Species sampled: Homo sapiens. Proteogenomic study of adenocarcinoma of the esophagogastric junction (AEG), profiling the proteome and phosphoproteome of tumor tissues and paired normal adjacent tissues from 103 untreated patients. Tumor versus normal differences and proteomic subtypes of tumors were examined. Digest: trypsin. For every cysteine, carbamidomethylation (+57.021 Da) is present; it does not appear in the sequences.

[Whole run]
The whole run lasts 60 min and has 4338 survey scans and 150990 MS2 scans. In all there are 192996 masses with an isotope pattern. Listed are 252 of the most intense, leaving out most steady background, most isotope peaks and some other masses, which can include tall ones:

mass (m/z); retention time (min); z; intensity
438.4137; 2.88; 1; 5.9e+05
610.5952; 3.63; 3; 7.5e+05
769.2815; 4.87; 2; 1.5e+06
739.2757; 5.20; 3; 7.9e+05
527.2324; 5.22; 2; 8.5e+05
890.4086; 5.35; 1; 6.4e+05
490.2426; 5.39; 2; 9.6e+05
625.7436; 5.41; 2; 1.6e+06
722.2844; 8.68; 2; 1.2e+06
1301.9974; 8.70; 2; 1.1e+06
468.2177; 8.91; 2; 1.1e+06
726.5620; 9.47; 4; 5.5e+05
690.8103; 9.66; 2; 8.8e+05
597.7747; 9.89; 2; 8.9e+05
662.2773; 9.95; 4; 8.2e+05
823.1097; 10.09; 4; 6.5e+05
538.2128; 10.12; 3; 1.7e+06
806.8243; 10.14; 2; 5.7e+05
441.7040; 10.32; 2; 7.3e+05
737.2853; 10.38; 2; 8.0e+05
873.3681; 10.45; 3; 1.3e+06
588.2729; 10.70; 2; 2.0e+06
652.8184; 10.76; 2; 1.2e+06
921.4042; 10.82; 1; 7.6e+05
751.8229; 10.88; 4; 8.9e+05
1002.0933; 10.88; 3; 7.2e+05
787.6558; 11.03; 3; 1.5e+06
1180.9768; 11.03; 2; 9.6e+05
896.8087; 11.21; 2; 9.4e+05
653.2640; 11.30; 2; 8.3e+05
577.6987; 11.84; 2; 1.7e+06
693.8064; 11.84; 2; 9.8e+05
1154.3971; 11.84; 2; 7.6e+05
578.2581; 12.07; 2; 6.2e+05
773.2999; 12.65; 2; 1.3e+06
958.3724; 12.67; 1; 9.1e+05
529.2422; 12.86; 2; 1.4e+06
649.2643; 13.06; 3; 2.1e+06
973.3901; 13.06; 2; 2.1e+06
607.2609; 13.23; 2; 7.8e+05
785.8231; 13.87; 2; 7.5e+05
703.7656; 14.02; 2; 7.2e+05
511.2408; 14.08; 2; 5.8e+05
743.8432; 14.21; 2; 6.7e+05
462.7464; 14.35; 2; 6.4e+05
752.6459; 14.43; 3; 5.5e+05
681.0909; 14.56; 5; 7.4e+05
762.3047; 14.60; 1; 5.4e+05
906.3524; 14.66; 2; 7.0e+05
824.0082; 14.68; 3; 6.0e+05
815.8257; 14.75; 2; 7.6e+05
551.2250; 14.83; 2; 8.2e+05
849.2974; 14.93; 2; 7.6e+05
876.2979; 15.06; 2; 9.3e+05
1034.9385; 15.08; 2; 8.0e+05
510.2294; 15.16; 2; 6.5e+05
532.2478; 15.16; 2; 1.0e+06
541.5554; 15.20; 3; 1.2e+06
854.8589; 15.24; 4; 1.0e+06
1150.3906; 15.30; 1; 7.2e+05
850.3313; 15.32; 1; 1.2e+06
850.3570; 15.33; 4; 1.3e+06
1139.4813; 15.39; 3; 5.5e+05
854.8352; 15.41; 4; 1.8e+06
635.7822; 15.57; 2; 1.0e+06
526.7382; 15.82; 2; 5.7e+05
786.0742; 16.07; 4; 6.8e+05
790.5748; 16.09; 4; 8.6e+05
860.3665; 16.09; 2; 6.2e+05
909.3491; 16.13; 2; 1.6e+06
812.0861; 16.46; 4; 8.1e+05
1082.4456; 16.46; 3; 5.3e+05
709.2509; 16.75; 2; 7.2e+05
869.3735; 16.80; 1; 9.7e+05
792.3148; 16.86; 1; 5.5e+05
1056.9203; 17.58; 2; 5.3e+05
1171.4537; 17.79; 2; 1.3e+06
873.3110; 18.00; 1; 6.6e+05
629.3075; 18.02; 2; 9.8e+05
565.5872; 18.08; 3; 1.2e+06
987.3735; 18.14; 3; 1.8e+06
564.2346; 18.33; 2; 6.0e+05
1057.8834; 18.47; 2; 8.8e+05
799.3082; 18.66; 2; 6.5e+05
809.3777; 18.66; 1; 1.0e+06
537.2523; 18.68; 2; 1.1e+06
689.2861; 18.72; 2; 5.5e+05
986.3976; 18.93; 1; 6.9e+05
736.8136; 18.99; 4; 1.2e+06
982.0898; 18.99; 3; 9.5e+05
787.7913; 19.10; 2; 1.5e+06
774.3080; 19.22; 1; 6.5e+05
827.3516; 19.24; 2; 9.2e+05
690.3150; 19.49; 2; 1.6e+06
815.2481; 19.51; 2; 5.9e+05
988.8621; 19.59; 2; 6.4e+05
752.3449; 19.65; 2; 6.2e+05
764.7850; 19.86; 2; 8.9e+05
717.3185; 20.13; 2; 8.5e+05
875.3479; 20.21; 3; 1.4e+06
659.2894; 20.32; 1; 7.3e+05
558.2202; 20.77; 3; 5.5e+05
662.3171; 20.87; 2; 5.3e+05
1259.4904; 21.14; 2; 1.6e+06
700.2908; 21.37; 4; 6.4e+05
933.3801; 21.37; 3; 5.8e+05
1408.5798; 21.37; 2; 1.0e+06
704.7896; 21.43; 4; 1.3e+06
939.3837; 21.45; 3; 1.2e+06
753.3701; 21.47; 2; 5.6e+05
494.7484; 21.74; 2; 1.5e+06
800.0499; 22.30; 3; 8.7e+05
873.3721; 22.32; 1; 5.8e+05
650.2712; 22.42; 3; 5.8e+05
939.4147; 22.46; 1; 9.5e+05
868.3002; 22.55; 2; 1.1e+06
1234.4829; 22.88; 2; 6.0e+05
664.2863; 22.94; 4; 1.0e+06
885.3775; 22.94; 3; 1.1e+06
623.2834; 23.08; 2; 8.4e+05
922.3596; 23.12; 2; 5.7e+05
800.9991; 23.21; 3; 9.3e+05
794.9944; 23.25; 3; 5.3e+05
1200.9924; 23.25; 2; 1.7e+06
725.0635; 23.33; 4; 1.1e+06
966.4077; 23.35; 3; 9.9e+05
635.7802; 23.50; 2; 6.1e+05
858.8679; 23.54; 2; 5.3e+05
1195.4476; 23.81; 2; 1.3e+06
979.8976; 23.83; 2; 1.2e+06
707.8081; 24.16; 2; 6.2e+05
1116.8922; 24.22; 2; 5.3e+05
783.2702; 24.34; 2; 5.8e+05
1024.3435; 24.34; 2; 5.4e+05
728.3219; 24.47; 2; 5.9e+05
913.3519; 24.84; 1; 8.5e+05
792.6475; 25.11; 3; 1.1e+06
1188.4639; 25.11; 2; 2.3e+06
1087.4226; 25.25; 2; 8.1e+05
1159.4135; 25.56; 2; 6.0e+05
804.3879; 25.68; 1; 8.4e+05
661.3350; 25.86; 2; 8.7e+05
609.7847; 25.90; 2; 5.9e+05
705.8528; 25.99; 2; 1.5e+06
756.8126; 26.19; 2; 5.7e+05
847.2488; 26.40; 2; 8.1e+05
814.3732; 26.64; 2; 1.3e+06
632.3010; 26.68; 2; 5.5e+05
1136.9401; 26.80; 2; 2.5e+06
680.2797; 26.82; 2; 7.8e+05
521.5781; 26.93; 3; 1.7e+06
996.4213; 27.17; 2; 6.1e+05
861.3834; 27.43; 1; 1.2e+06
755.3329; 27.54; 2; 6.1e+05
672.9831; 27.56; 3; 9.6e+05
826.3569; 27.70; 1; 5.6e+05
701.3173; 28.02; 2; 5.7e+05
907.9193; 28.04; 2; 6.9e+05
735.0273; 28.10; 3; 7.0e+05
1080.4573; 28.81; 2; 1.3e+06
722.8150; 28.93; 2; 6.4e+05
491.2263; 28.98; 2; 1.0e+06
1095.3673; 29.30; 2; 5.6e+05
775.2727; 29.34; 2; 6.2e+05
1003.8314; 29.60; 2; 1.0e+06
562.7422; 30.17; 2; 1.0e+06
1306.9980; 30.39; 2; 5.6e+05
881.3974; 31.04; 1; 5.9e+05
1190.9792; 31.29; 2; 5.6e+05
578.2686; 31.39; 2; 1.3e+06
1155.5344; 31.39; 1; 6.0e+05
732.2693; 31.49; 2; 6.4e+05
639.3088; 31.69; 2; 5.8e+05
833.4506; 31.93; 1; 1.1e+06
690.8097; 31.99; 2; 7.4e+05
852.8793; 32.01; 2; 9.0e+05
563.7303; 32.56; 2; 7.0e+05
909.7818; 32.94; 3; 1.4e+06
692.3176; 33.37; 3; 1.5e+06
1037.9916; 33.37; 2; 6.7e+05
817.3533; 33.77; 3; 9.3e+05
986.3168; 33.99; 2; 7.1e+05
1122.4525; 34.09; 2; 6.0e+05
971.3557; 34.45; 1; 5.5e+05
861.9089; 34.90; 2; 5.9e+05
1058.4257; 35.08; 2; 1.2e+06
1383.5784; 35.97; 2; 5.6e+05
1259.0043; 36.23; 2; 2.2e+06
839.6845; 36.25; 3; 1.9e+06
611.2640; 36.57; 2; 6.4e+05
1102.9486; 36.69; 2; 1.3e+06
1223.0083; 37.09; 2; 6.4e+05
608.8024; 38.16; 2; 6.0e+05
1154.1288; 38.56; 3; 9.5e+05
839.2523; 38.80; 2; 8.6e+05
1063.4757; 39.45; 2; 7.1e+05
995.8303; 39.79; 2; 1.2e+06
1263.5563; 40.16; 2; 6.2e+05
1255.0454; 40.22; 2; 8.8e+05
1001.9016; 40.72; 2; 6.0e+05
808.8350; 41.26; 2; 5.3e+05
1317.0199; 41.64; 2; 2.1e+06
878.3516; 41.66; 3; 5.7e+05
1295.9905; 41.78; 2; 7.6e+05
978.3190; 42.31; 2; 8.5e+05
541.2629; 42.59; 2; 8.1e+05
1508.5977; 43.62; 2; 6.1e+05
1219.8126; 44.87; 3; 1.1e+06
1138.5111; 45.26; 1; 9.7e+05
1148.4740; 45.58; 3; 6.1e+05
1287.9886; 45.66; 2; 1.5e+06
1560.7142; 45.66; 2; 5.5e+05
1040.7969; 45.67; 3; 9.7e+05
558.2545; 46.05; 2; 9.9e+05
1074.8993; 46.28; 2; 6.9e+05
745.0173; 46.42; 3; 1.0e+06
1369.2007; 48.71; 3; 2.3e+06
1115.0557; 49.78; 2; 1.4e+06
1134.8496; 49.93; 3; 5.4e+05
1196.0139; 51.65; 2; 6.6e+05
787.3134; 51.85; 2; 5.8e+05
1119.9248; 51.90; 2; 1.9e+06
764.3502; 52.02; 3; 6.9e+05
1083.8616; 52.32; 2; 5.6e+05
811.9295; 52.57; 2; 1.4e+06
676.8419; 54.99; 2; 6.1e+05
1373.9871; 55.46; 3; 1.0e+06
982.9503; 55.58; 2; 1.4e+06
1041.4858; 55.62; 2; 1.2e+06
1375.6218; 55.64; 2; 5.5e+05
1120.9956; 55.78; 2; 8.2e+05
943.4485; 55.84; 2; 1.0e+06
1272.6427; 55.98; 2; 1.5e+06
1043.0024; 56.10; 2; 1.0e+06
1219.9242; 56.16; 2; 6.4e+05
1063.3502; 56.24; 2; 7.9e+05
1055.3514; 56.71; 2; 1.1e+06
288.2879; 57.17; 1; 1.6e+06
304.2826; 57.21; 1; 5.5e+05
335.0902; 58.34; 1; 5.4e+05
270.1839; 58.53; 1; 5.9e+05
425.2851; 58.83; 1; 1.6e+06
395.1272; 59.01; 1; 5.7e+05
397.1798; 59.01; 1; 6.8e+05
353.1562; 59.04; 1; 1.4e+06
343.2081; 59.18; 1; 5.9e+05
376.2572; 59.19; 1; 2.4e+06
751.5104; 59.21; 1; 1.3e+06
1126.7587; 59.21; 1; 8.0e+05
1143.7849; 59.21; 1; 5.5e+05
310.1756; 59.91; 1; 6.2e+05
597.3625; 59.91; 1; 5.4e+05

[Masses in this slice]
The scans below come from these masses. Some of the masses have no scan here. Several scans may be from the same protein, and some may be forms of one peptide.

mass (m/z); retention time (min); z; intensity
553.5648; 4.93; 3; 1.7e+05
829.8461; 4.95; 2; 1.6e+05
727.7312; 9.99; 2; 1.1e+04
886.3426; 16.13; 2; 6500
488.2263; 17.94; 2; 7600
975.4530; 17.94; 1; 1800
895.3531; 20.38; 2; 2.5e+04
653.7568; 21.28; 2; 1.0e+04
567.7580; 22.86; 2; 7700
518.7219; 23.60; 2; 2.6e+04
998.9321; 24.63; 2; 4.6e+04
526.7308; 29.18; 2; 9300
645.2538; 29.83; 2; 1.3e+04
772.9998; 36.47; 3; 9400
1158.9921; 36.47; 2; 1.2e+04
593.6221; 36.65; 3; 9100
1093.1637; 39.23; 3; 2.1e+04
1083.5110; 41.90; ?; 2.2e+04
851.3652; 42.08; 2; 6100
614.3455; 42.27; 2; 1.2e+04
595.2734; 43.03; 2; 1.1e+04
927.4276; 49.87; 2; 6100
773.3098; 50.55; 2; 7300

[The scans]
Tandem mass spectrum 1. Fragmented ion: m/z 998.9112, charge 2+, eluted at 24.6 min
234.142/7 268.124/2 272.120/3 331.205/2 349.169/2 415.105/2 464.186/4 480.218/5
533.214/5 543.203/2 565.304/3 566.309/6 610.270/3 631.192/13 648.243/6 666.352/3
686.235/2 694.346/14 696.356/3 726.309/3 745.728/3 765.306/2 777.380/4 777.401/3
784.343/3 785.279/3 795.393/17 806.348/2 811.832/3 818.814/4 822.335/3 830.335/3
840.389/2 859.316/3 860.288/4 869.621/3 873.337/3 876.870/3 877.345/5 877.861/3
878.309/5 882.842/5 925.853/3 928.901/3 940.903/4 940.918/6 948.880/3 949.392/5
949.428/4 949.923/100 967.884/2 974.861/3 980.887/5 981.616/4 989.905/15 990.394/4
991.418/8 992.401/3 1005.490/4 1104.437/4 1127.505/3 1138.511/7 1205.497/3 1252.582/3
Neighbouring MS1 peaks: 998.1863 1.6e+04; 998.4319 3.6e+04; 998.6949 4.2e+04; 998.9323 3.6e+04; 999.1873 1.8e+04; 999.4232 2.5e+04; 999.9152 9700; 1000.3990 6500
Candidates:
1. LKEGHETPMDIDS[+79.9663]DDSK (99%)
Protein: E3 ubiquitin-protein ligase DTX3L (DTX3L, Q8TDB6)
Peak annotations: 949.923 (p-H3PO4^2), 795.393 (b7), 989.905 (p-H2O^2), 694.346 (b6), 631.192 (y5), 234.142 (y2), 1138.511 (b10), 648.243 (y6-H3PO4), 533.214 (y5-H3PO4), 878.309 (y15^2), 777.380 (b7-H2O), 990.394 (p-NH3^2), 1104.437 (y10-H3PO4), 565.304 (b5), 925.853 (b16^2), 785.279 (y13^2), 876.870 (b16-H3PO4^2), 666.352 (a6), 1205.497 (y11-H3PO4), 873.337 (b15-H2O^2), 349.169 (y3)

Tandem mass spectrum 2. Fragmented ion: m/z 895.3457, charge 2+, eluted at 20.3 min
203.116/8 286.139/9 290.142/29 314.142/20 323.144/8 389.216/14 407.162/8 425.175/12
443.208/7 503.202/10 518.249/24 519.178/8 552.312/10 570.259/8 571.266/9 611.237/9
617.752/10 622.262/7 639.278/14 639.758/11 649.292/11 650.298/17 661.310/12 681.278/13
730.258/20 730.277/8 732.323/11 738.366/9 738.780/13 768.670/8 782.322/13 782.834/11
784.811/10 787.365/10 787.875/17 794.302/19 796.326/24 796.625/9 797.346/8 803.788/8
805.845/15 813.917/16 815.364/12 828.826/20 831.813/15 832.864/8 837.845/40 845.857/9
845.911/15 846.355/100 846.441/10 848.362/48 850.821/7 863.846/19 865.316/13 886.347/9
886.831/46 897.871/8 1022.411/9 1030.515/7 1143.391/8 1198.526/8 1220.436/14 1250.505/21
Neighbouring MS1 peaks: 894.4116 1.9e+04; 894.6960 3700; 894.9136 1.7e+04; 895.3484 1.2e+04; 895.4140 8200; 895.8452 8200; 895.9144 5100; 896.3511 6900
Candidates:
1. GAGQQQS[+79.9663]QEM[+15.9949]MEVDR (95%)
Protein: Protein phosphatase 1 regulatory subunit 7 (PPP1R7, Q15435)
Peak annotations: 846.355 (p-H3PO4^2), 886.831 (p-NH3^2), 290.142 (y2), 796.326 (y6), 518.249 (y4), 1250.505 (y10-H3PO4), 730.258 (y11-NH3^2), 314.142 (b4), 794.302 (y12-NH3^2), 639.278 (b7-H3PO4), 389.216 (y3), 1220.436 (y9), 738.780 (y11^2), 782.322 (y13-H3PO4^2), 865.316 (b8), 425.175 (b5-NH3), 649.292 (y5), 886.347 (p-H2O^2), 570.259 (b6)

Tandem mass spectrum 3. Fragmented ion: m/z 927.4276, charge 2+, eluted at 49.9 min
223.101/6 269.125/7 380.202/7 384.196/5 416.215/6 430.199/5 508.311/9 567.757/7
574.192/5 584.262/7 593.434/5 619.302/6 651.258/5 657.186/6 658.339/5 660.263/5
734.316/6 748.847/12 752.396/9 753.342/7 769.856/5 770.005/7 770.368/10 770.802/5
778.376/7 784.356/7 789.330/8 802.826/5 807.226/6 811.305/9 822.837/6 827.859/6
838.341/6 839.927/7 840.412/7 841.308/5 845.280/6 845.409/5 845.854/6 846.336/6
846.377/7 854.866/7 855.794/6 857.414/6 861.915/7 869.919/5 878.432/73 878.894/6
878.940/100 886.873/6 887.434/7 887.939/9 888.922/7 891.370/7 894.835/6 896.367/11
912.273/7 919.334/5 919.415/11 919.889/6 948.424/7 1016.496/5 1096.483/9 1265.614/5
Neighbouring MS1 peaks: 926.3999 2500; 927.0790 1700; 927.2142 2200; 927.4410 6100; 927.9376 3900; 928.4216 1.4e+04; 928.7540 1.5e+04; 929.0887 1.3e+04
Candidates:
1. S[+79.9663]IYGSRFPDENFTLK (50%)
2. SIYGS[+79.9663]RFPDENFTLK (35%)
The fragments leave the site open.
Protein: Peptidyl-prolyl cis-trans isomerase F, mitochondrial (PPIF, P30405)
Peak annotations, taking the likeliest candidate: 878.940 (p-H3PO4^2 13C), 878.432 (p-H3PO4^2), 748.847 (b13-H3PO4^2), 508.311 (y4), 789.330 (b13-NH3^2), 567.757 (b10-H3PO4^2), 891.370 (b7), 778.376 (y13-H2O^2), 845.854 (b14-NH3^2)

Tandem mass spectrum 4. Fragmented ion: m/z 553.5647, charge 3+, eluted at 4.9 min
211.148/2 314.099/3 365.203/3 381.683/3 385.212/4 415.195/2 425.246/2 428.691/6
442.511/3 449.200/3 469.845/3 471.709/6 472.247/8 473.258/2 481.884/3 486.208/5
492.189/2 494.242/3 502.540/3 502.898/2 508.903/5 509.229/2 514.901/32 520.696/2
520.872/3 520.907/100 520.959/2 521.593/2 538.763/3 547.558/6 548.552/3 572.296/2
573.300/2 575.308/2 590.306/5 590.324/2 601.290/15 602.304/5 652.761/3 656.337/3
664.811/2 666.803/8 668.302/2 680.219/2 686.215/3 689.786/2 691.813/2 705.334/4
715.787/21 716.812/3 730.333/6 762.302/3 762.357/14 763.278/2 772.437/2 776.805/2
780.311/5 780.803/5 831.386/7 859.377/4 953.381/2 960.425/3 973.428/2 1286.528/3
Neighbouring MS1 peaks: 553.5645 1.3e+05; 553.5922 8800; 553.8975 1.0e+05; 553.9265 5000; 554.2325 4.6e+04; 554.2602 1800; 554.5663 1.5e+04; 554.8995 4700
Candidates:
1. RVESEES[+79.9663]GDEEGKK (99%)
Protein: Protein phosphatase 1 regulatory subunit 7 (PPP1R7, Q15435)
Peak annotations: 520.907 (p-H3PO4^3), 601.290 (b5), 762.357 (y7), 472.247 (b4), 831.386 (y8-H3PO4), 428.691 (b8-H3PO4^2), 547.558 (p-H2O^3), 730.333 (b6), 590.306 (y5), 486.208 (b9-H3PO4^2), 385.212 (b3), 705.334 (y6), 960.425 (y9-H3PO4), 381.683 (y7^2), 520.696 (y9-H2O^2), 572.296 (y5-H2O)

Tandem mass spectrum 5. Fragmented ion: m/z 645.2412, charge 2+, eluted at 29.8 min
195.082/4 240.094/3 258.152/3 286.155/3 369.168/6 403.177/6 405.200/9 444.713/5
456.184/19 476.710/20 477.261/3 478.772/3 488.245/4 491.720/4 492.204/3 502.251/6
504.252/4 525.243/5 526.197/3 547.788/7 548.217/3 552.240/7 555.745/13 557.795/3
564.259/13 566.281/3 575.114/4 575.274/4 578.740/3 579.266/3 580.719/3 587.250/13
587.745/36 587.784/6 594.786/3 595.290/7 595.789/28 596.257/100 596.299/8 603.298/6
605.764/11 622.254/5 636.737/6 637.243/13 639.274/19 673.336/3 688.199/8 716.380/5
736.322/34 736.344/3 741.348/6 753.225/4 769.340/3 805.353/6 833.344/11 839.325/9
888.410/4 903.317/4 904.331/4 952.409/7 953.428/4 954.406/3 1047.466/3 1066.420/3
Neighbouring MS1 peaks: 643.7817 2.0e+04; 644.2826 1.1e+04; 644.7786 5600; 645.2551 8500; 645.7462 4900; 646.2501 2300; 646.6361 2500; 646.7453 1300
Candidates:
1. [-17.0265]-QQFS[+79.9663]PSM[+15.9949]TER (99%)
Protein: E3 ubiquitin-protein ligase DTX3L (DTX3L, Q8TDB6)
Peak annotations: 596.257 (p-H3PO4^2), 736.322 (y6), 476.710 (y8-H3PO4^2), 639.274 (y5), 456.184 (b4-H3PO4), 405.200 (y3), 839.325 (y7-CH4SO), 552.240 (y4), 952.409 (y8-H3PO4), 403.177 (y7-H3PO4^2), 575.274 (y5-CH4SO), 903.317 (y7), 488.245 (y4-CH4SO), 240.094 (b2), 580.719 (y9-H2O^2)

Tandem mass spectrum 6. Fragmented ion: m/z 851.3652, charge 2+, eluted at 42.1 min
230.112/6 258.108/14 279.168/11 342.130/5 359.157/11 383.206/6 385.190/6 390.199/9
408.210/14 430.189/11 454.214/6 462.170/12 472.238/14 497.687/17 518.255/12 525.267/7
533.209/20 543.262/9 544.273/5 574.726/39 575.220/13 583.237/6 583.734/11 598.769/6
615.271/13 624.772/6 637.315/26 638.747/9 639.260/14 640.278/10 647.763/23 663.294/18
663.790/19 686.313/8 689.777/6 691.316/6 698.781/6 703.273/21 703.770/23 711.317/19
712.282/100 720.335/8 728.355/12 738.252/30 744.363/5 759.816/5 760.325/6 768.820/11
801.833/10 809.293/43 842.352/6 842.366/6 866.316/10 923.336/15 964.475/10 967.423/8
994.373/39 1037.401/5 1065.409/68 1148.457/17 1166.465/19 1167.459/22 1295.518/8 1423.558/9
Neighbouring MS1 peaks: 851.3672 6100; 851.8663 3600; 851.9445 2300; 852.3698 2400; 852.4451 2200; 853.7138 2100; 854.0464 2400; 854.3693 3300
Candidates:
1. RNNS[+79.9663]GEAGGAATQELF (99%)
Protein: Isoform 2 of Zinc finger protein 574 (ZNF574, Q6ZN55-2) (or a close relative)
Peak annotations: 712.282 (b14^2), 1065.409 (b11), 809.293 (b7), 574.726 (b12-H2O^2), 994.373 (b10), 738.252 (b6), 637.315 (y5), 647.763 (b13^2), 703.770 (b14-NH3^2), 1167.459 (b12 13C), 703.273 (b14-H2O^2), 533.209 (b11^2), 1166.465 (b12), 663.790 (b14-H3PO4^2 13C), 711.317 (b7-H3PO4), 663.294 (b14-H3PO4^2), 1148.457 (b12-H2O), 497.687 (b10^2), 923.336 (b9), 639.260 (b13-NH3^2), 258.108 (internal QE), 472.238 (internal TQEL), 408.210 (y3), 575.220 (b12-NH3^2), 462.170 (b9^2), 518.255 (y4-H2O), 583.734 (b12^2), 279.168 (y2), 768.820 (b15^2), 359.157 (internal TQE), 430.189 (internal ATQE), 640.278 (b6-H3PO4), 866.316 (b8), 964.475 (y10), 390.199 (y3-H2O), 638.747 (b13-H2O^2), 1423.558 (b14), 967.423 (b11-H3PO4), 760.325 (b15-NH3^2), 385.190 (b3), 230.112 (internal TQ), 691.316 (y6-NH3), 842.366 (p-H2O^2), 454.214 (b4-H3PO4), 598.769 (b13-H3PO4^2), 759.816 (b15-H2O^2)

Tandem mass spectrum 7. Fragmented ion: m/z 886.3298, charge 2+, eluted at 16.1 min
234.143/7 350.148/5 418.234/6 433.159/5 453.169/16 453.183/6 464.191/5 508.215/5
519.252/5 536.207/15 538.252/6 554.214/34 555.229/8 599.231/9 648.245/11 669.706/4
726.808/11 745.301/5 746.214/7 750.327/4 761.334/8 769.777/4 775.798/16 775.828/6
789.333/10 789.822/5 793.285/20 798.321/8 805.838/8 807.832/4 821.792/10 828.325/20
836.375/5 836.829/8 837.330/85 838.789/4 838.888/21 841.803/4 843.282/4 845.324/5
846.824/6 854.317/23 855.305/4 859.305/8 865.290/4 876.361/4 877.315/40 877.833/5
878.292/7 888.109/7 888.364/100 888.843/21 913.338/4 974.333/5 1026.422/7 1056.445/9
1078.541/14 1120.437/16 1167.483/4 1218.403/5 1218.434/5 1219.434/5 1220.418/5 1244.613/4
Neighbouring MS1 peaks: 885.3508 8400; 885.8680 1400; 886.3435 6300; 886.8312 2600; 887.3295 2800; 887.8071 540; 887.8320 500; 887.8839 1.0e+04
Candidates:
1. EGHETPM[+15.9949]DIDS[+79.9663]DDSK (95%)
Protein: E3 ubiquitin-protein ligase DTX3L (DTX3L, Q8TDB6)
Peak annotations: 837.330 (p-H3PO4^2), 877.315 (p-H2O^2), 554.214 (b5), 854.317 (p-CH4SO^2), 793.285 (y13^2), 453.169 (b4), 1120.437 (y10-H3PO4), 536.207 (b5-H2O), 648.245 (y6-H3PO4), 821.792 (y14^2), 798.321 (b7), 859.305 (y7), 761.334 (y7-H3PO4), 1026.422 (b9), 234.143 (y2), 746.214 (y6), 1219.434 (y10 13C), 974.333 (y8), 464.191 (y4), 1218.434 (y10), 913.338 (b8), 876.361 (y8-H3PO4)

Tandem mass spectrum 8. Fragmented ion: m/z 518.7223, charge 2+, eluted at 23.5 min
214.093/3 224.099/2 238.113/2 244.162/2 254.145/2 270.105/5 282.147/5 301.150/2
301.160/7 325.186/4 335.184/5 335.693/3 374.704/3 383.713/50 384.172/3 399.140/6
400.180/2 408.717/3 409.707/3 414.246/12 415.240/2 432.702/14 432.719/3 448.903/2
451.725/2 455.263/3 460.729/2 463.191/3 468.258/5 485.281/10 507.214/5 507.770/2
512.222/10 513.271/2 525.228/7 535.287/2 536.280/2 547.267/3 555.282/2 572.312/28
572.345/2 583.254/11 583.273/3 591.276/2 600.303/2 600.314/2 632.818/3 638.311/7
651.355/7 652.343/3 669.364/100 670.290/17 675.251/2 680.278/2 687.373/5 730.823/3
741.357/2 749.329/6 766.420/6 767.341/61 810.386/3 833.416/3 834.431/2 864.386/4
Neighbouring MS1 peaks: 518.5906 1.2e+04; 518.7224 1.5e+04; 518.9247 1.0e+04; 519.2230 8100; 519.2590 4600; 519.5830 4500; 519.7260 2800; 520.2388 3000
Candidates:
1. DGPPSALGS[+79.9663]R (99%)
Protein: RAS protein activator like-3 (RASAL3, Q86YV0)
Peak annotations: 669.364 (y7-H3PO4), 767.341 (y7), 383.713 (y8-H3PO4^2), 572.312 (y6-H3PO4), 670.290 (y6), 432.702 (y8^2), 414.246 (y4-H3PO4), 583.254 (y5), 512.222 (y4), 485.281 (y5-H3PO4), 301.160 (y3-H3PO4), 525.228 (b6), 638.311 (b7), 749.329 (y7-H2O), 399.140 (y3), 766.420 (y8-H3PO4), 335.184 (y7-H3PO4^2), 270.105 (b3), 507.214 (b6-H2O), 864.386 (y8), 384.172 (y7^2)

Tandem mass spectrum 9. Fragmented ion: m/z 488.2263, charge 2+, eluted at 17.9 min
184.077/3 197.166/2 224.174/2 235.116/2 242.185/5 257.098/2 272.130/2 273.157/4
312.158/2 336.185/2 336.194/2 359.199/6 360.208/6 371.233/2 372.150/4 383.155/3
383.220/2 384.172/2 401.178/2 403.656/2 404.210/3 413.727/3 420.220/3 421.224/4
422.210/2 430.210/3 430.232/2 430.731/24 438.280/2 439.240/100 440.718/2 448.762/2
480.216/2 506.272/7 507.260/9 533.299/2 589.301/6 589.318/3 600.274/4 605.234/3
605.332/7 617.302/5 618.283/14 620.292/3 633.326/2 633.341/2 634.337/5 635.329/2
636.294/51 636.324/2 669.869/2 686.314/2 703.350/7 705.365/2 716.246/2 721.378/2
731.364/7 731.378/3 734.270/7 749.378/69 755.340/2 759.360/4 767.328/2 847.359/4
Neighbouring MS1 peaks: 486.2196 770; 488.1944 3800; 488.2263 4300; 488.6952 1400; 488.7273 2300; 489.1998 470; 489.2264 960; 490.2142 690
Candidates:
1. KIESFGS[+79.9663]K (98%)
Protein: Peptidyl-prolyl cis-trans isomerase F, mitochondrial (PPIF, P30405)
Peak annotations: 439.240 (p-H3PO4^2), 749.378 (y7-H3PO4), 636.294 (y6-H3PO4), 507.260 (y5-H3PO4), 605.332 (b5), 734.270 (y6), 242.185 (b2), 273.157 (y3-H3PO4), 847.359 (y7), 420.220 (y4-H3PO4), 605.234 (y5), 731.378 (b7-H3PO4), 224.174 (b2-H2O), 371.233 (b3)

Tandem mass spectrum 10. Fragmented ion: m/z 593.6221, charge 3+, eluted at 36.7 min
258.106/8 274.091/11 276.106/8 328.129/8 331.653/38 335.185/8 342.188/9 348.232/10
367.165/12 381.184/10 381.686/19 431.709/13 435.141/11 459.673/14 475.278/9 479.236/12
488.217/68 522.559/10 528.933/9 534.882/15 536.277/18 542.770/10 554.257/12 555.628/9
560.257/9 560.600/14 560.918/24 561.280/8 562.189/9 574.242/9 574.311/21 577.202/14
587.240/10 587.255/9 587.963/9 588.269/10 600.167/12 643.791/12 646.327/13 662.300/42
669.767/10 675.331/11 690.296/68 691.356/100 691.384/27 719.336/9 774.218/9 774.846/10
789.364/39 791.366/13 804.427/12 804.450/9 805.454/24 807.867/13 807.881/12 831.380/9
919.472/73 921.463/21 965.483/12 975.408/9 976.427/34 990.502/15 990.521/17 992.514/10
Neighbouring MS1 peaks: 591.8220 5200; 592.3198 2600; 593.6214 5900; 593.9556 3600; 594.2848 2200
Candidates:
1. KHS[+79.9663]SGIVADLSEQSLK (65%)
2. KHSS[+79.9663]GIVADLSEQSLK (35%)
The fragments leave the site open.
Protein: Protein phosphatase 1 regulatory subunit 7 (PPP1R7, Q15435)
Peak annotations, taking the likeliest candidate: 691.356 (y6), 919.472 (y8), 488.217 (b9^2), 690.296 (b6), 662.300 (a6), 789.364 (b7), 691.384 (b7-H3PO4), 536.277 (y10-H2O^2), 990.521 (b10-H3PO4), 990.502 (y9), 577.202 (b5), 643.791 (b12-H2O^2), 807.881 (b15-H2O^2), 479.236 (b5-H3PO4), 588.269 (b11^2), 804.450 (y7), 587.963 (p-NH3^3), 258.106 (internal EQ), 335.185 (b3-H3PO4)

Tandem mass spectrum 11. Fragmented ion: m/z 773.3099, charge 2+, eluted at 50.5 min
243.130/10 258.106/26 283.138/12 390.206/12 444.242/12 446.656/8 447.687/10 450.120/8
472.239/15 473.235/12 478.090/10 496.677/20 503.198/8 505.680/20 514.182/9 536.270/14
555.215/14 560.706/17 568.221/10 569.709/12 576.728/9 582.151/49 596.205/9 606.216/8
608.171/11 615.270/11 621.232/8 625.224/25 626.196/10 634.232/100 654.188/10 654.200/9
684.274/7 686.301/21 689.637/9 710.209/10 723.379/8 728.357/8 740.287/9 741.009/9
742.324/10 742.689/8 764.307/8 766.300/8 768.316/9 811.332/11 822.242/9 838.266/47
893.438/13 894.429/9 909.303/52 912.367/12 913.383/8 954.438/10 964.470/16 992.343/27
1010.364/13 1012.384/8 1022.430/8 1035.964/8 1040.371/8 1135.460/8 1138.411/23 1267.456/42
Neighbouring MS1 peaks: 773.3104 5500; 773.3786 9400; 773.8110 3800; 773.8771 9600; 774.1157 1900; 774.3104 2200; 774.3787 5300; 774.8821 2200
Relative to scan 6, the neutral mass is about 156.11 Da lighter. Shared peaks include scan 6's y10. Moved by the same mass: that scan's b6 to 582.151 (b5 here), b8 to 710.209 (b7 here), b10 to 838.266 (b9 here), b11 to 909.303 (b10 here), b12 to 1010.364 (b11 here).
Candidates:
1. NNS[+79.9663]GEAGGAATQELF (99%)
Protein: Isoform 2 of Zinc finger protein 574 (ZNF574, Q6ZN55-2) (or a close relative)
Peak annotations: 909.303 (b10), 582.151 (b5), 838.266 (b9), 1267.456 (b13), 992.343 (b11-H2O), 258.106 (internal GEA), 1138.411 (b12), 964.470 (y10), 472.239 (internal TQEL), 536.270 (y4), 555.215 (b6-H3PO4), 893.438 (y9), 1010.364 (b11), 390.206 (y3-H2O), 912.367 (b11-H3PO4), 811.332 (b10-H3PO4), 710.209 (b7), 740.287 (b9-H3PO4), 764.307 (p-H2O^2)

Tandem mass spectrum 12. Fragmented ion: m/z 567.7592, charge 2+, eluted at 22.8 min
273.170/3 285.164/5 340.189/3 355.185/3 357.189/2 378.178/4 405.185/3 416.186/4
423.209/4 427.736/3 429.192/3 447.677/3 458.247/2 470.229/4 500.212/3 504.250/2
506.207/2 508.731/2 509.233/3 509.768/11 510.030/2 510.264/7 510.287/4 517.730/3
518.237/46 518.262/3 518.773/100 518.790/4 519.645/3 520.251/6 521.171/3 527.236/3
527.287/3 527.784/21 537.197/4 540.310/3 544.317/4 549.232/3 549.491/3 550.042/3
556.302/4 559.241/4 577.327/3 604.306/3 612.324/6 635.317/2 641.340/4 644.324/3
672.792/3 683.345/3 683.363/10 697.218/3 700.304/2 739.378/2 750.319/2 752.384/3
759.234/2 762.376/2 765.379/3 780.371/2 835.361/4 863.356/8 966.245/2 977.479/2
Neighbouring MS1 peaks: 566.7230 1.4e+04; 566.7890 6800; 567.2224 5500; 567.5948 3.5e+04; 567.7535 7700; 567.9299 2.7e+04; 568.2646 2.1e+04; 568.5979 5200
Candidates:
1. RQS[+79.9663]AGPWPR (60%)
Protein: RAS protein activator like-3 (RASAL3, Q86YV0), if the peptide is right
Peak annotations: 518.773 (p-H3PO4^2), 683.363 (y6), 863.356 (b7), 612.324 (y5), 285.164 (b2), 559.241 (p-NH3^2), 835.361 (a7), 765.379 (b7-H3PO4), 752.384 (y7-H3PO4), 458.247 (y3)

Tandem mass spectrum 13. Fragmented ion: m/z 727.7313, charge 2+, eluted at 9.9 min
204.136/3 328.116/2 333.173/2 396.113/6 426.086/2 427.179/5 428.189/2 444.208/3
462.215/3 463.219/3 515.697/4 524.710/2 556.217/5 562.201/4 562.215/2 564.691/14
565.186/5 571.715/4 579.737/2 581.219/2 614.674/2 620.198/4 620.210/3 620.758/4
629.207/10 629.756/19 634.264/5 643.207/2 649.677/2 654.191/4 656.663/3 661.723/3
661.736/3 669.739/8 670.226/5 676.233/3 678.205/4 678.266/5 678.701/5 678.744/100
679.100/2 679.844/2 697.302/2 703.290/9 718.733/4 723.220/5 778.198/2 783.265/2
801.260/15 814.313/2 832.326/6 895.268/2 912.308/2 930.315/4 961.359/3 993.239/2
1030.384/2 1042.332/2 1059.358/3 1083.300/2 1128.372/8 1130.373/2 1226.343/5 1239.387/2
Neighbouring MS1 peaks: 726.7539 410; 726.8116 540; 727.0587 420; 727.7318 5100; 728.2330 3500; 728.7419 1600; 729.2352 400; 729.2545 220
Candidates:
1. VES[+79.9663]EES[+79.9663]GDEEGK (99%)
Protein: Protein phosphatase 1 regulatory subunit 7 (PPP1R7, Q15435)
Peak annotations: 678.744 (p-H3PO4^2), 801.260 (y7), 564.691 (y10-H3PO4^2), 629.207 (y11-H3PO4^2), 703.290 (y7-H3PO4), 1128.372 (y10-H3PO4), 396.113 (b3), 832.326 (y8-H3PO4), 634.264 (y6), 427.179 (b4-H3PO4), 678.701 (y11^2 13C), 1226.343 (y10), 723.220 (b6-H3PO4), 556.217 (b5-H3PO4), 654.191 (b5), 718.733 (p-H2O^2), 678.205 (y11^2), 930.315 (y8), 961.359 (y9-H3PO4), 1059.358 (y9), 204.136 (y2), 444.208 (y4-H2O), 462.215 (y4), 993.239 (b8), 783.265 (y7-H2O), 1042.332 (y9-NH3), 912.308 (y8-H2O), 333.173 (y3), 426.086 (internal ES[+79.9663]E), 895.268 (b8-H3PO4)

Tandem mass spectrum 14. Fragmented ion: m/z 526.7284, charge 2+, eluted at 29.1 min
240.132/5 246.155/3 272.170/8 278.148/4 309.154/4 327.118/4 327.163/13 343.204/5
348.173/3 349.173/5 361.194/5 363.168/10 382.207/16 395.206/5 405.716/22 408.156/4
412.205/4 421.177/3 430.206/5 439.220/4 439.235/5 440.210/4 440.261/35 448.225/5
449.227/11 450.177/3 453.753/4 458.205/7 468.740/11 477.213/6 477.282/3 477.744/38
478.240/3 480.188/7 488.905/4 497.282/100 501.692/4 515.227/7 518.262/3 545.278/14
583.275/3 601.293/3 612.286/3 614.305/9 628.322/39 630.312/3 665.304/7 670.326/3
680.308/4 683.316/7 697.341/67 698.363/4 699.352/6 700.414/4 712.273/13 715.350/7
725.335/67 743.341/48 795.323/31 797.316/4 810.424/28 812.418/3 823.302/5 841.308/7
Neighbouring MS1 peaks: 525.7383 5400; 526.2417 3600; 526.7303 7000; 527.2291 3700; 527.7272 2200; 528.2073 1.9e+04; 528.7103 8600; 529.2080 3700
Candidates:
1. GSLS[+79.9663]MGPAPR (99%)
Protein: RAS protein activator like-3 (RASAL3, Q86YV0)
Peak annotations: 497.282 (y5), 697.341 (y7-H3PO4), 628.322 (y6), 477.744 (p-H3PO4^2), 440.261 (y4), 795.323 (y7), 810.424 (y8-H3PO4), 405.716 (y8-H3PO4^2), 327.163 (b4-H3PO4), 449.227 (y9-H3PO4^2), 272.170 (y2), 515.227 (b6-H3PO4), 683.316 (b8-H3PO4), 458.205 (b5-H3PO4), 240.132 (b3-H2O), 349.173 (y7-H3PO4^2), 343.204 (y3), 612.286 (b7-H3PO4)

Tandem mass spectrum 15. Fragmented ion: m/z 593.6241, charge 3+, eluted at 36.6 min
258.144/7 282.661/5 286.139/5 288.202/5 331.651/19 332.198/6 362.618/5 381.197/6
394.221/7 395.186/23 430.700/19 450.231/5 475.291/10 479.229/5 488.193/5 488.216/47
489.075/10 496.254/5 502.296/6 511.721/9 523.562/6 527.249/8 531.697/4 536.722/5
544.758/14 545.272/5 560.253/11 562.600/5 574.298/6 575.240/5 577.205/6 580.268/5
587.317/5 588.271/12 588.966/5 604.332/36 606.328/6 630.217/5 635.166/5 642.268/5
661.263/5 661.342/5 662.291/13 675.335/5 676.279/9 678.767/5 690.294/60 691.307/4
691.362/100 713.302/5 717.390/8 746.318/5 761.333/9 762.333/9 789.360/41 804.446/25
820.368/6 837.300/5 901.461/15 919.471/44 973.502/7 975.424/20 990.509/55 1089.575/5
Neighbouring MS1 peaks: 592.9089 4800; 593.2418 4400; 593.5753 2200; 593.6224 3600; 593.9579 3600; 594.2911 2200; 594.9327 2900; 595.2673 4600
Candidates:
1. KHS[+79.9663]SGIVADLSEQSLK (55%)
2. KHSS[+79.9663]GIVADLSEQSLK (45%)
The fragments leave the site open.
Protein: Protein phosphatase 1 regulatory subunit 7 (PPP1R7, Q15435)
Peak annotations, taking the likeliest candidate: 691.362 (y6), 690.294 (b6), 990.509 (y9), 488.216 (b9^2), 919.471 (y8), 789.360 (b7), 604.332 (y5), 804.446 (y7), 395.186 (b7^2), 975.424 (b9), 430.700 (b8^2), 901.461 (y8-H2O), 544.758 (b10^2), 588.271 (b11^2), 475.291 (y4), 258.144 (internal SGI), 577.205 (b5), 479.229 (b5-H3PO4), 1089.575 (y10), 286.139 (internal VAD)

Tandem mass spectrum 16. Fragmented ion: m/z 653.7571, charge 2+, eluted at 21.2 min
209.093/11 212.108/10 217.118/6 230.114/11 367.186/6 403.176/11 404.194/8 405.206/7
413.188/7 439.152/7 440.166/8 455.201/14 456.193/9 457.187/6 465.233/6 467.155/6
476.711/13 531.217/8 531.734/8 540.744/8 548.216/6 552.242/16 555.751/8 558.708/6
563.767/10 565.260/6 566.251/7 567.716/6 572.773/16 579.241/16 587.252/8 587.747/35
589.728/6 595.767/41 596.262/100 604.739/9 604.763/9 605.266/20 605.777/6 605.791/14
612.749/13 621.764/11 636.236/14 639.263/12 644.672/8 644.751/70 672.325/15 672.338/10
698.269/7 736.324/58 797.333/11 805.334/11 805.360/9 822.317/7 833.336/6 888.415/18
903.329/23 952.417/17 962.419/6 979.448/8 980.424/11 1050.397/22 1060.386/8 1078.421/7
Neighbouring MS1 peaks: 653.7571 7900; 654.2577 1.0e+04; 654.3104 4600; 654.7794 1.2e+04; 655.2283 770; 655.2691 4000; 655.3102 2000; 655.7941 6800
Against scan 5, the neutral mass is about 17.03 Da heavier. The peaks in common include scan 5's y3, y4, y5, y6 and y7.
Candidates:
1. QQFS[+79.9663]PSM[+15.9949]TER (99%)
Protein: E3 ubiquitin-protein ligase DTX3L (DTX3L, Q8TDB6)
Peak annotations: 644.751 (p-H2O^2), 736.324 (y6), 903.329 (y7), 1050.397 (y8), 952.417 (y8-H3PO4), 552.242 (y4), 672.325 (y6-CH4SO), 476.711 (y8-H3PO4^2), 639.263 (y5), 403.176 (y7-H3PO4^2), 604.763 (p-H3PO4^2), 805.360 (y7-H3PO4), 540.744 (y9-H3PO4^2), 404.194 (b3), 405.206 (y3), 589.728 (y9^2)

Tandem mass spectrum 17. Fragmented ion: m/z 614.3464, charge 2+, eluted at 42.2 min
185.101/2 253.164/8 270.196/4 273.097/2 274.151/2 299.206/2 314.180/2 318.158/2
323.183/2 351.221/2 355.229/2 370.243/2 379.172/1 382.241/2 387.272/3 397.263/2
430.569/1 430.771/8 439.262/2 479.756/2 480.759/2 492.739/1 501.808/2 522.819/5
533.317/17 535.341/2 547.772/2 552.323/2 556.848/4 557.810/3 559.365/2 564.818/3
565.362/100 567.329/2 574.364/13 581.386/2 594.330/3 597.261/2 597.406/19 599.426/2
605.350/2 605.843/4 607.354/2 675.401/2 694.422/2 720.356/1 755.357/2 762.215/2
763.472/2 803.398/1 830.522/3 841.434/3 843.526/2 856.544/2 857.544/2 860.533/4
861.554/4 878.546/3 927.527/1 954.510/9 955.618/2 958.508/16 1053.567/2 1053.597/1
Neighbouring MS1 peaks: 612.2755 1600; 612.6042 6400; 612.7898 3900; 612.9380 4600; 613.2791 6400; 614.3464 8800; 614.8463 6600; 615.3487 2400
Candidates:
1. LRPPS[+79.9663]PLLVR (99%)
Protein: E3 ubiquitin-protein ligase DTX3L (DTX3L, Q8TDB6)
Peak annotations: 565.362 (p-H3PO4^2), 597.406 (y5), 533.317 (b5-H3PO4), 958.508 (y8), 954.510 (b8), 253.164 (b2-NH3), 430.771 (y8-H3PO4^2), 270.196 (b2), 860.533 (y8-H3PO4), 605.843 (p-NH3^2), 557.810 (y9^2), 387.272 (y3), 841.434 (b7), 370.243 (y3-NH3), 763.472 (y7-H3PO4), 299.206 (y5^2), 479.756 (y8^2), 955.618 (b9-H3PO4), 605.350 (p-H2O^2), 382.241 (y7-H3PO4^2), 856.544 (b8-H3PO4), 1053.597 (b9)

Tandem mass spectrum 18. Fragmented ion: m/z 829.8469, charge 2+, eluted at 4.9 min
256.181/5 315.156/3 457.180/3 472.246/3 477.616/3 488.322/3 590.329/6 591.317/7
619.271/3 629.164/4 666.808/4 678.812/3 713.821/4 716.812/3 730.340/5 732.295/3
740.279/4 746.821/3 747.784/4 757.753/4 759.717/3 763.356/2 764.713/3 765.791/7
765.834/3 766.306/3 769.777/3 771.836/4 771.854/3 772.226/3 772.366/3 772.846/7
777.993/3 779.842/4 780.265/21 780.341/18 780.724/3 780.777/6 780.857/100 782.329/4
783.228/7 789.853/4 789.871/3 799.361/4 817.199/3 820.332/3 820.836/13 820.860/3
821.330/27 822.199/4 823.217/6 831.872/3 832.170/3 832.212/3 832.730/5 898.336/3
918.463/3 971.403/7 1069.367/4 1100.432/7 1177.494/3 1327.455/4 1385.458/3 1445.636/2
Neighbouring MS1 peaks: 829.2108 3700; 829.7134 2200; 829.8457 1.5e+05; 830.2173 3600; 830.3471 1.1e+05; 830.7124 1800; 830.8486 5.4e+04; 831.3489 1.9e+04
Candidates:
1. RVESEES[+79.9663]GDEEGKK (99%)
Protein: Protein phosphatase 1 regulatory subunit 7 (PPP1R7, Q15435)
Peak annotations: 780.857 (p-H3PO4^2), 821.330 (p-NH3^2), 820.836 (p-H2O^2), 1100.432 (b10-H3PO4), 971.403 (b9-H3PO4), 730.340 (b6), 256.181 (b2), 799.361 (b7-H3PO4), 747.784 (b13-H2O^2), 1069.367 (b9), 1327.455 (b11), 472.246 (b4)

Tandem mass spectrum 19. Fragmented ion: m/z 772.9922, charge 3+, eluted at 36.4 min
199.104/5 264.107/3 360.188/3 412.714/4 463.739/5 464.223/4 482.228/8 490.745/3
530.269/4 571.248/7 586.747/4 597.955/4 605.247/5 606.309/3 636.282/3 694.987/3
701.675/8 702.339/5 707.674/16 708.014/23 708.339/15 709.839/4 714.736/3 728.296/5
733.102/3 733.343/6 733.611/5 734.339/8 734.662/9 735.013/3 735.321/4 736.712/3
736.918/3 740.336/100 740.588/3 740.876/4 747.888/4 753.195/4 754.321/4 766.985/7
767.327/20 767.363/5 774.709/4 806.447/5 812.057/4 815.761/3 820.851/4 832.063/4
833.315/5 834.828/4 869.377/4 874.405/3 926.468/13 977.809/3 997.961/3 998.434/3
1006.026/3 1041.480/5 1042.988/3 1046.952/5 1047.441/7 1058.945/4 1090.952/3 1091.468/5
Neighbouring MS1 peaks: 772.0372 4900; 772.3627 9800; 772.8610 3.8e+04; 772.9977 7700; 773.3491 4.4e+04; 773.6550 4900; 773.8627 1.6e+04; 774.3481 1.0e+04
Candidates:
1. HSSGIVADLS[+79.9663]EQS[+79.9663]LKDGEER (90%)
Protein: Protein phosphatase 1 regulatory subunit 7 (PPP1R7, Q15435)
Peak annotations: 740.336 (p-H3PO4^3), 767.327 (p-NH3^3), 482.228 (b5), 766.985 (p-H2O^3), 571.248 (y9^2), 1047.441 (b10), 733.343 (y6), 1041.480 (y19-H3PO4^2), 1046.952 (y18^2), 767.363 (b8), 605.247 (y5), 833.315 (y13^2), 869.377 (y15-H3PO4^2), 464.223 (b5-H2O), 997.961 (y18-H3PO4^2)

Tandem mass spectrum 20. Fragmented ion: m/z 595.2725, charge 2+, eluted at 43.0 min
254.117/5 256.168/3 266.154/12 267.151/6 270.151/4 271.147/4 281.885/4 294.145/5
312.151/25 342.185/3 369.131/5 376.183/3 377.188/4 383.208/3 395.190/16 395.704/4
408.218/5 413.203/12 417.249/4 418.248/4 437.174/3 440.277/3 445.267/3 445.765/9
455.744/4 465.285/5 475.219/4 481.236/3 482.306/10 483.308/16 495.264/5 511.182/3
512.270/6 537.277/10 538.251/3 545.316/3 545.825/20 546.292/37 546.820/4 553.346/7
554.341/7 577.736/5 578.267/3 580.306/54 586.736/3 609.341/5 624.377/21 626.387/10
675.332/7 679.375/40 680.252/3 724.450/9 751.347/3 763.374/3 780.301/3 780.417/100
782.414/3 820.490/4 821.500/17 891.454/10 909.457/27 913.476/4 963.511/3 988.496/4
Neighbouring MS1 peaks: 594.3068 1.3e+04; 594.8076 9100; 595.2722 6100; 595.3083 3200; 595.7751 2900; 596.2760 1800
Candidates:
1. S[+79.9663]LETVYLER (99%)
Protein: Protein phosphatase 1 regulatory subunit 7 (PPP1R7, Q15435)
Peak annotations: 780.417 (y6), 580.306 (y4), 679.375 (y5), 546.292 (p-H3PO4^2), 909.457 (y7), 312.151 (b3-H3PO4), 413.203 (b4-H3PO4), 891.454 (y7-H2O), 675.332 (b6-H3PO4), 512.270 (b5-H3PO4), 417.249 (y3), 511.182 (b4)

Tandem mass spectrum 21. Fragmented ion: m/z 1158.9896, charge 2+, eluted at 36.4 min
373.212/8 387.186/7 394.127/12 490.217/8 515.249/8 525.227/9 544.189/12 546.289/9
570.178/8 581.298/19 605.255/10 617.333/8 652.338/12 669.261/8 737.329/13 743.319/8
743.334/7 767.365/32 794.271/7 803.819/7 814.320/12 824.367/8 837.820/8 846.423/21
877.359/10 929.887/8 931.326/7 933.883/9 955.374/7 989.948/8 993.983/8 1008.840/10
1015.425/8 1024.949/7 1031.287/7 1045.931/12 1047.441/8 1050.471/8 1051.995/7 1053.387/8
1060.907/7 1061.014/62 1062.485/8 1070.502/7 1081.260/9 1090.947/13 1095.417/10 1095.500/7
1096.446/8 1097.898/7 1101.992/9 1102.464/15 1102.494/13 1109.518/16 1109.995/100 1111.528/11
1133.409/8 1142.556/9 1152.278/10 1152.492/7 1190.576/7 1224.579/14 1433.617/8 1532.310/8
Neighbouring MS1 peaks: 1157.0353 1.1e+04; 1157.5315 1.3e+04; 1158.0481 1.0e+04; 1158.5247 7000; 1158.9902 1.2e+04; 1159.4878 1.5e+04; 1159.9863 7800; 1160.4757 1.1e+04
Same neutral mass as scan 19, at another charge and at about the same time. The peaks in common include that scan's b8, b10 and y5.
Candidates:
1. HSSGIVADLS[+79.9663]EQS[+79.9663]LKDGEER (90%)
Protein: Protein phosphatase 1 regulatory subunit 7 (PPP1R7, Q15435)
Peak annotations: 1109.995 (p-H3PO4^2), 767.365 (b8), 846.423 (y7), 581.298 (b6), 652.338 (b7), 605.255 (y5), 933.883 (b17-H2O^2), 490.217 (y4), 1047.441 (b10)

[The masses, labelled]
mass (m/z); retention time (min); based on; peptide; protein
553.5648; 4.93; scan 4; RVESEES[+79.9663]GDEEGKK; PPP1R7
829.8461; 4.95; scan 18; RVESEES[+79.9663]GDEEGKK; PPP1R7
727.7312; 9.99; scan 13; VES[+79.9663]EES[+79.9663]GDEEGK; PPP1R7
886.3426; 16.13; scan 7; EGHETPM[+15.9949]DIDS[+79.9663]DDSK; DTX3L
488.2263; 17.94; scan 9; KIESFGS[+79.9663]K; PPIF
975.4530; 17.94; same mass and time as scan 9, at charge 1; KIESFGS[+79.9663]K; PPIF
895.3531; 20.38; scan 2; GAGQQQS[+79.9663]QEM[+15.9949]MEVDR; PPP1R7
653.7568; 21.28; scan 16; QQFS[+79.9663]PSM[+15.9949]TER; DTX3L
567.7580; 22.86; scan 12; RQS[+79.9663]AGPWPR (uncertain); RASAL3, if the peptide is right
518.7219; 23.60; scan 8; DGPPSALGS[+79.9663]R; RASAL3
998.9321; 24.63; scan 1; LKEGHETPMDIDS[+79.9663]DDSK; DTX3L
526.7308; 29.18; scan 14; GSLS[+79.9663]MGPAPR; RASAL3
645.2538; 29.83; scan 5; [-17.0265]-QQFS[+79.9663]PSM[+15.9949]TER; DTX3L
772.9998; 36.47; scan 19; HSSGIVADLS[+79.9663]EQS[+79.9663]LKDGEER; PPP1R7
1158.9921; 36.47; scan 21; HSSGIVADLS[+79.9663]EQS[+79.9663]LKDGEER; PPP1R7
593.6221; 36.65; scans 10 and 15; KHS[+79.9663]SGIVADLSEQSLK (site uncertain); PPP1R7
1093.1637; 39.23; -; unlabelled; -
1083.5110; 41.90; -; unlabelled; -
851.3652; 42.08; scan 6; RNNS[+79.9663]GEAGGAATQELF; ZNF574 (or a close relative)
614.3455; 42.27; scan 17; LRPPS[+79.9663]PLLVR; DTX3L
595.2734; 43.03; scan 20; S[+79.9663]LETVYLER; PPP1R7
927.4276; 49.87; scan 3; S[+79.9663]IYGSRFPDENFTLK (site uncertain); PPIF
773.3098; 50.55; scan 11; NNS[+79.9663]GEAGGAATQELF; ZNF574 (or a close relative)

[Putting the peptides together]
- Scans 1, 5, 7, 16 and 17: 4 peptides of E3 ubiquitin-protein ligase DTX3L (DTX3L, Q8TDB6). These scans cover residues 5-14, 199-208 and 520-536 of its 740 residues.
- Scans 2, 4, 10, 13, 15, 18, 19, 20 and 21: 6 peptides of Protein phosphatase 1 regulatory subunit 7 (PPP1R7, Q15435). These scans cover residues 6-54 and 322-330 of its 360 residues.
- Scans 3 and 9: 2 peptides of Peptidyl-prolyl cis-trans isomerase F, mitochondrial (PPIF, P30405). These scans cover residues 119-133 and 183-190 of its 207 residues.
- Scans 6 and 11: 2 peptides of Isoform 2 of Zinc finger protein 574 (ZNF574, Q6ZN55-2). These scans cover residues 384-399 of its 985 residues. Each could also come from a close relative.
- Scans 8 and 14: 2 peptides of RAS protein activator like-3 (RASAL3, Q86YV0). These scans cover residues 220-229 and 840-849 of its 1011 residues. Scan 12 may belong here too.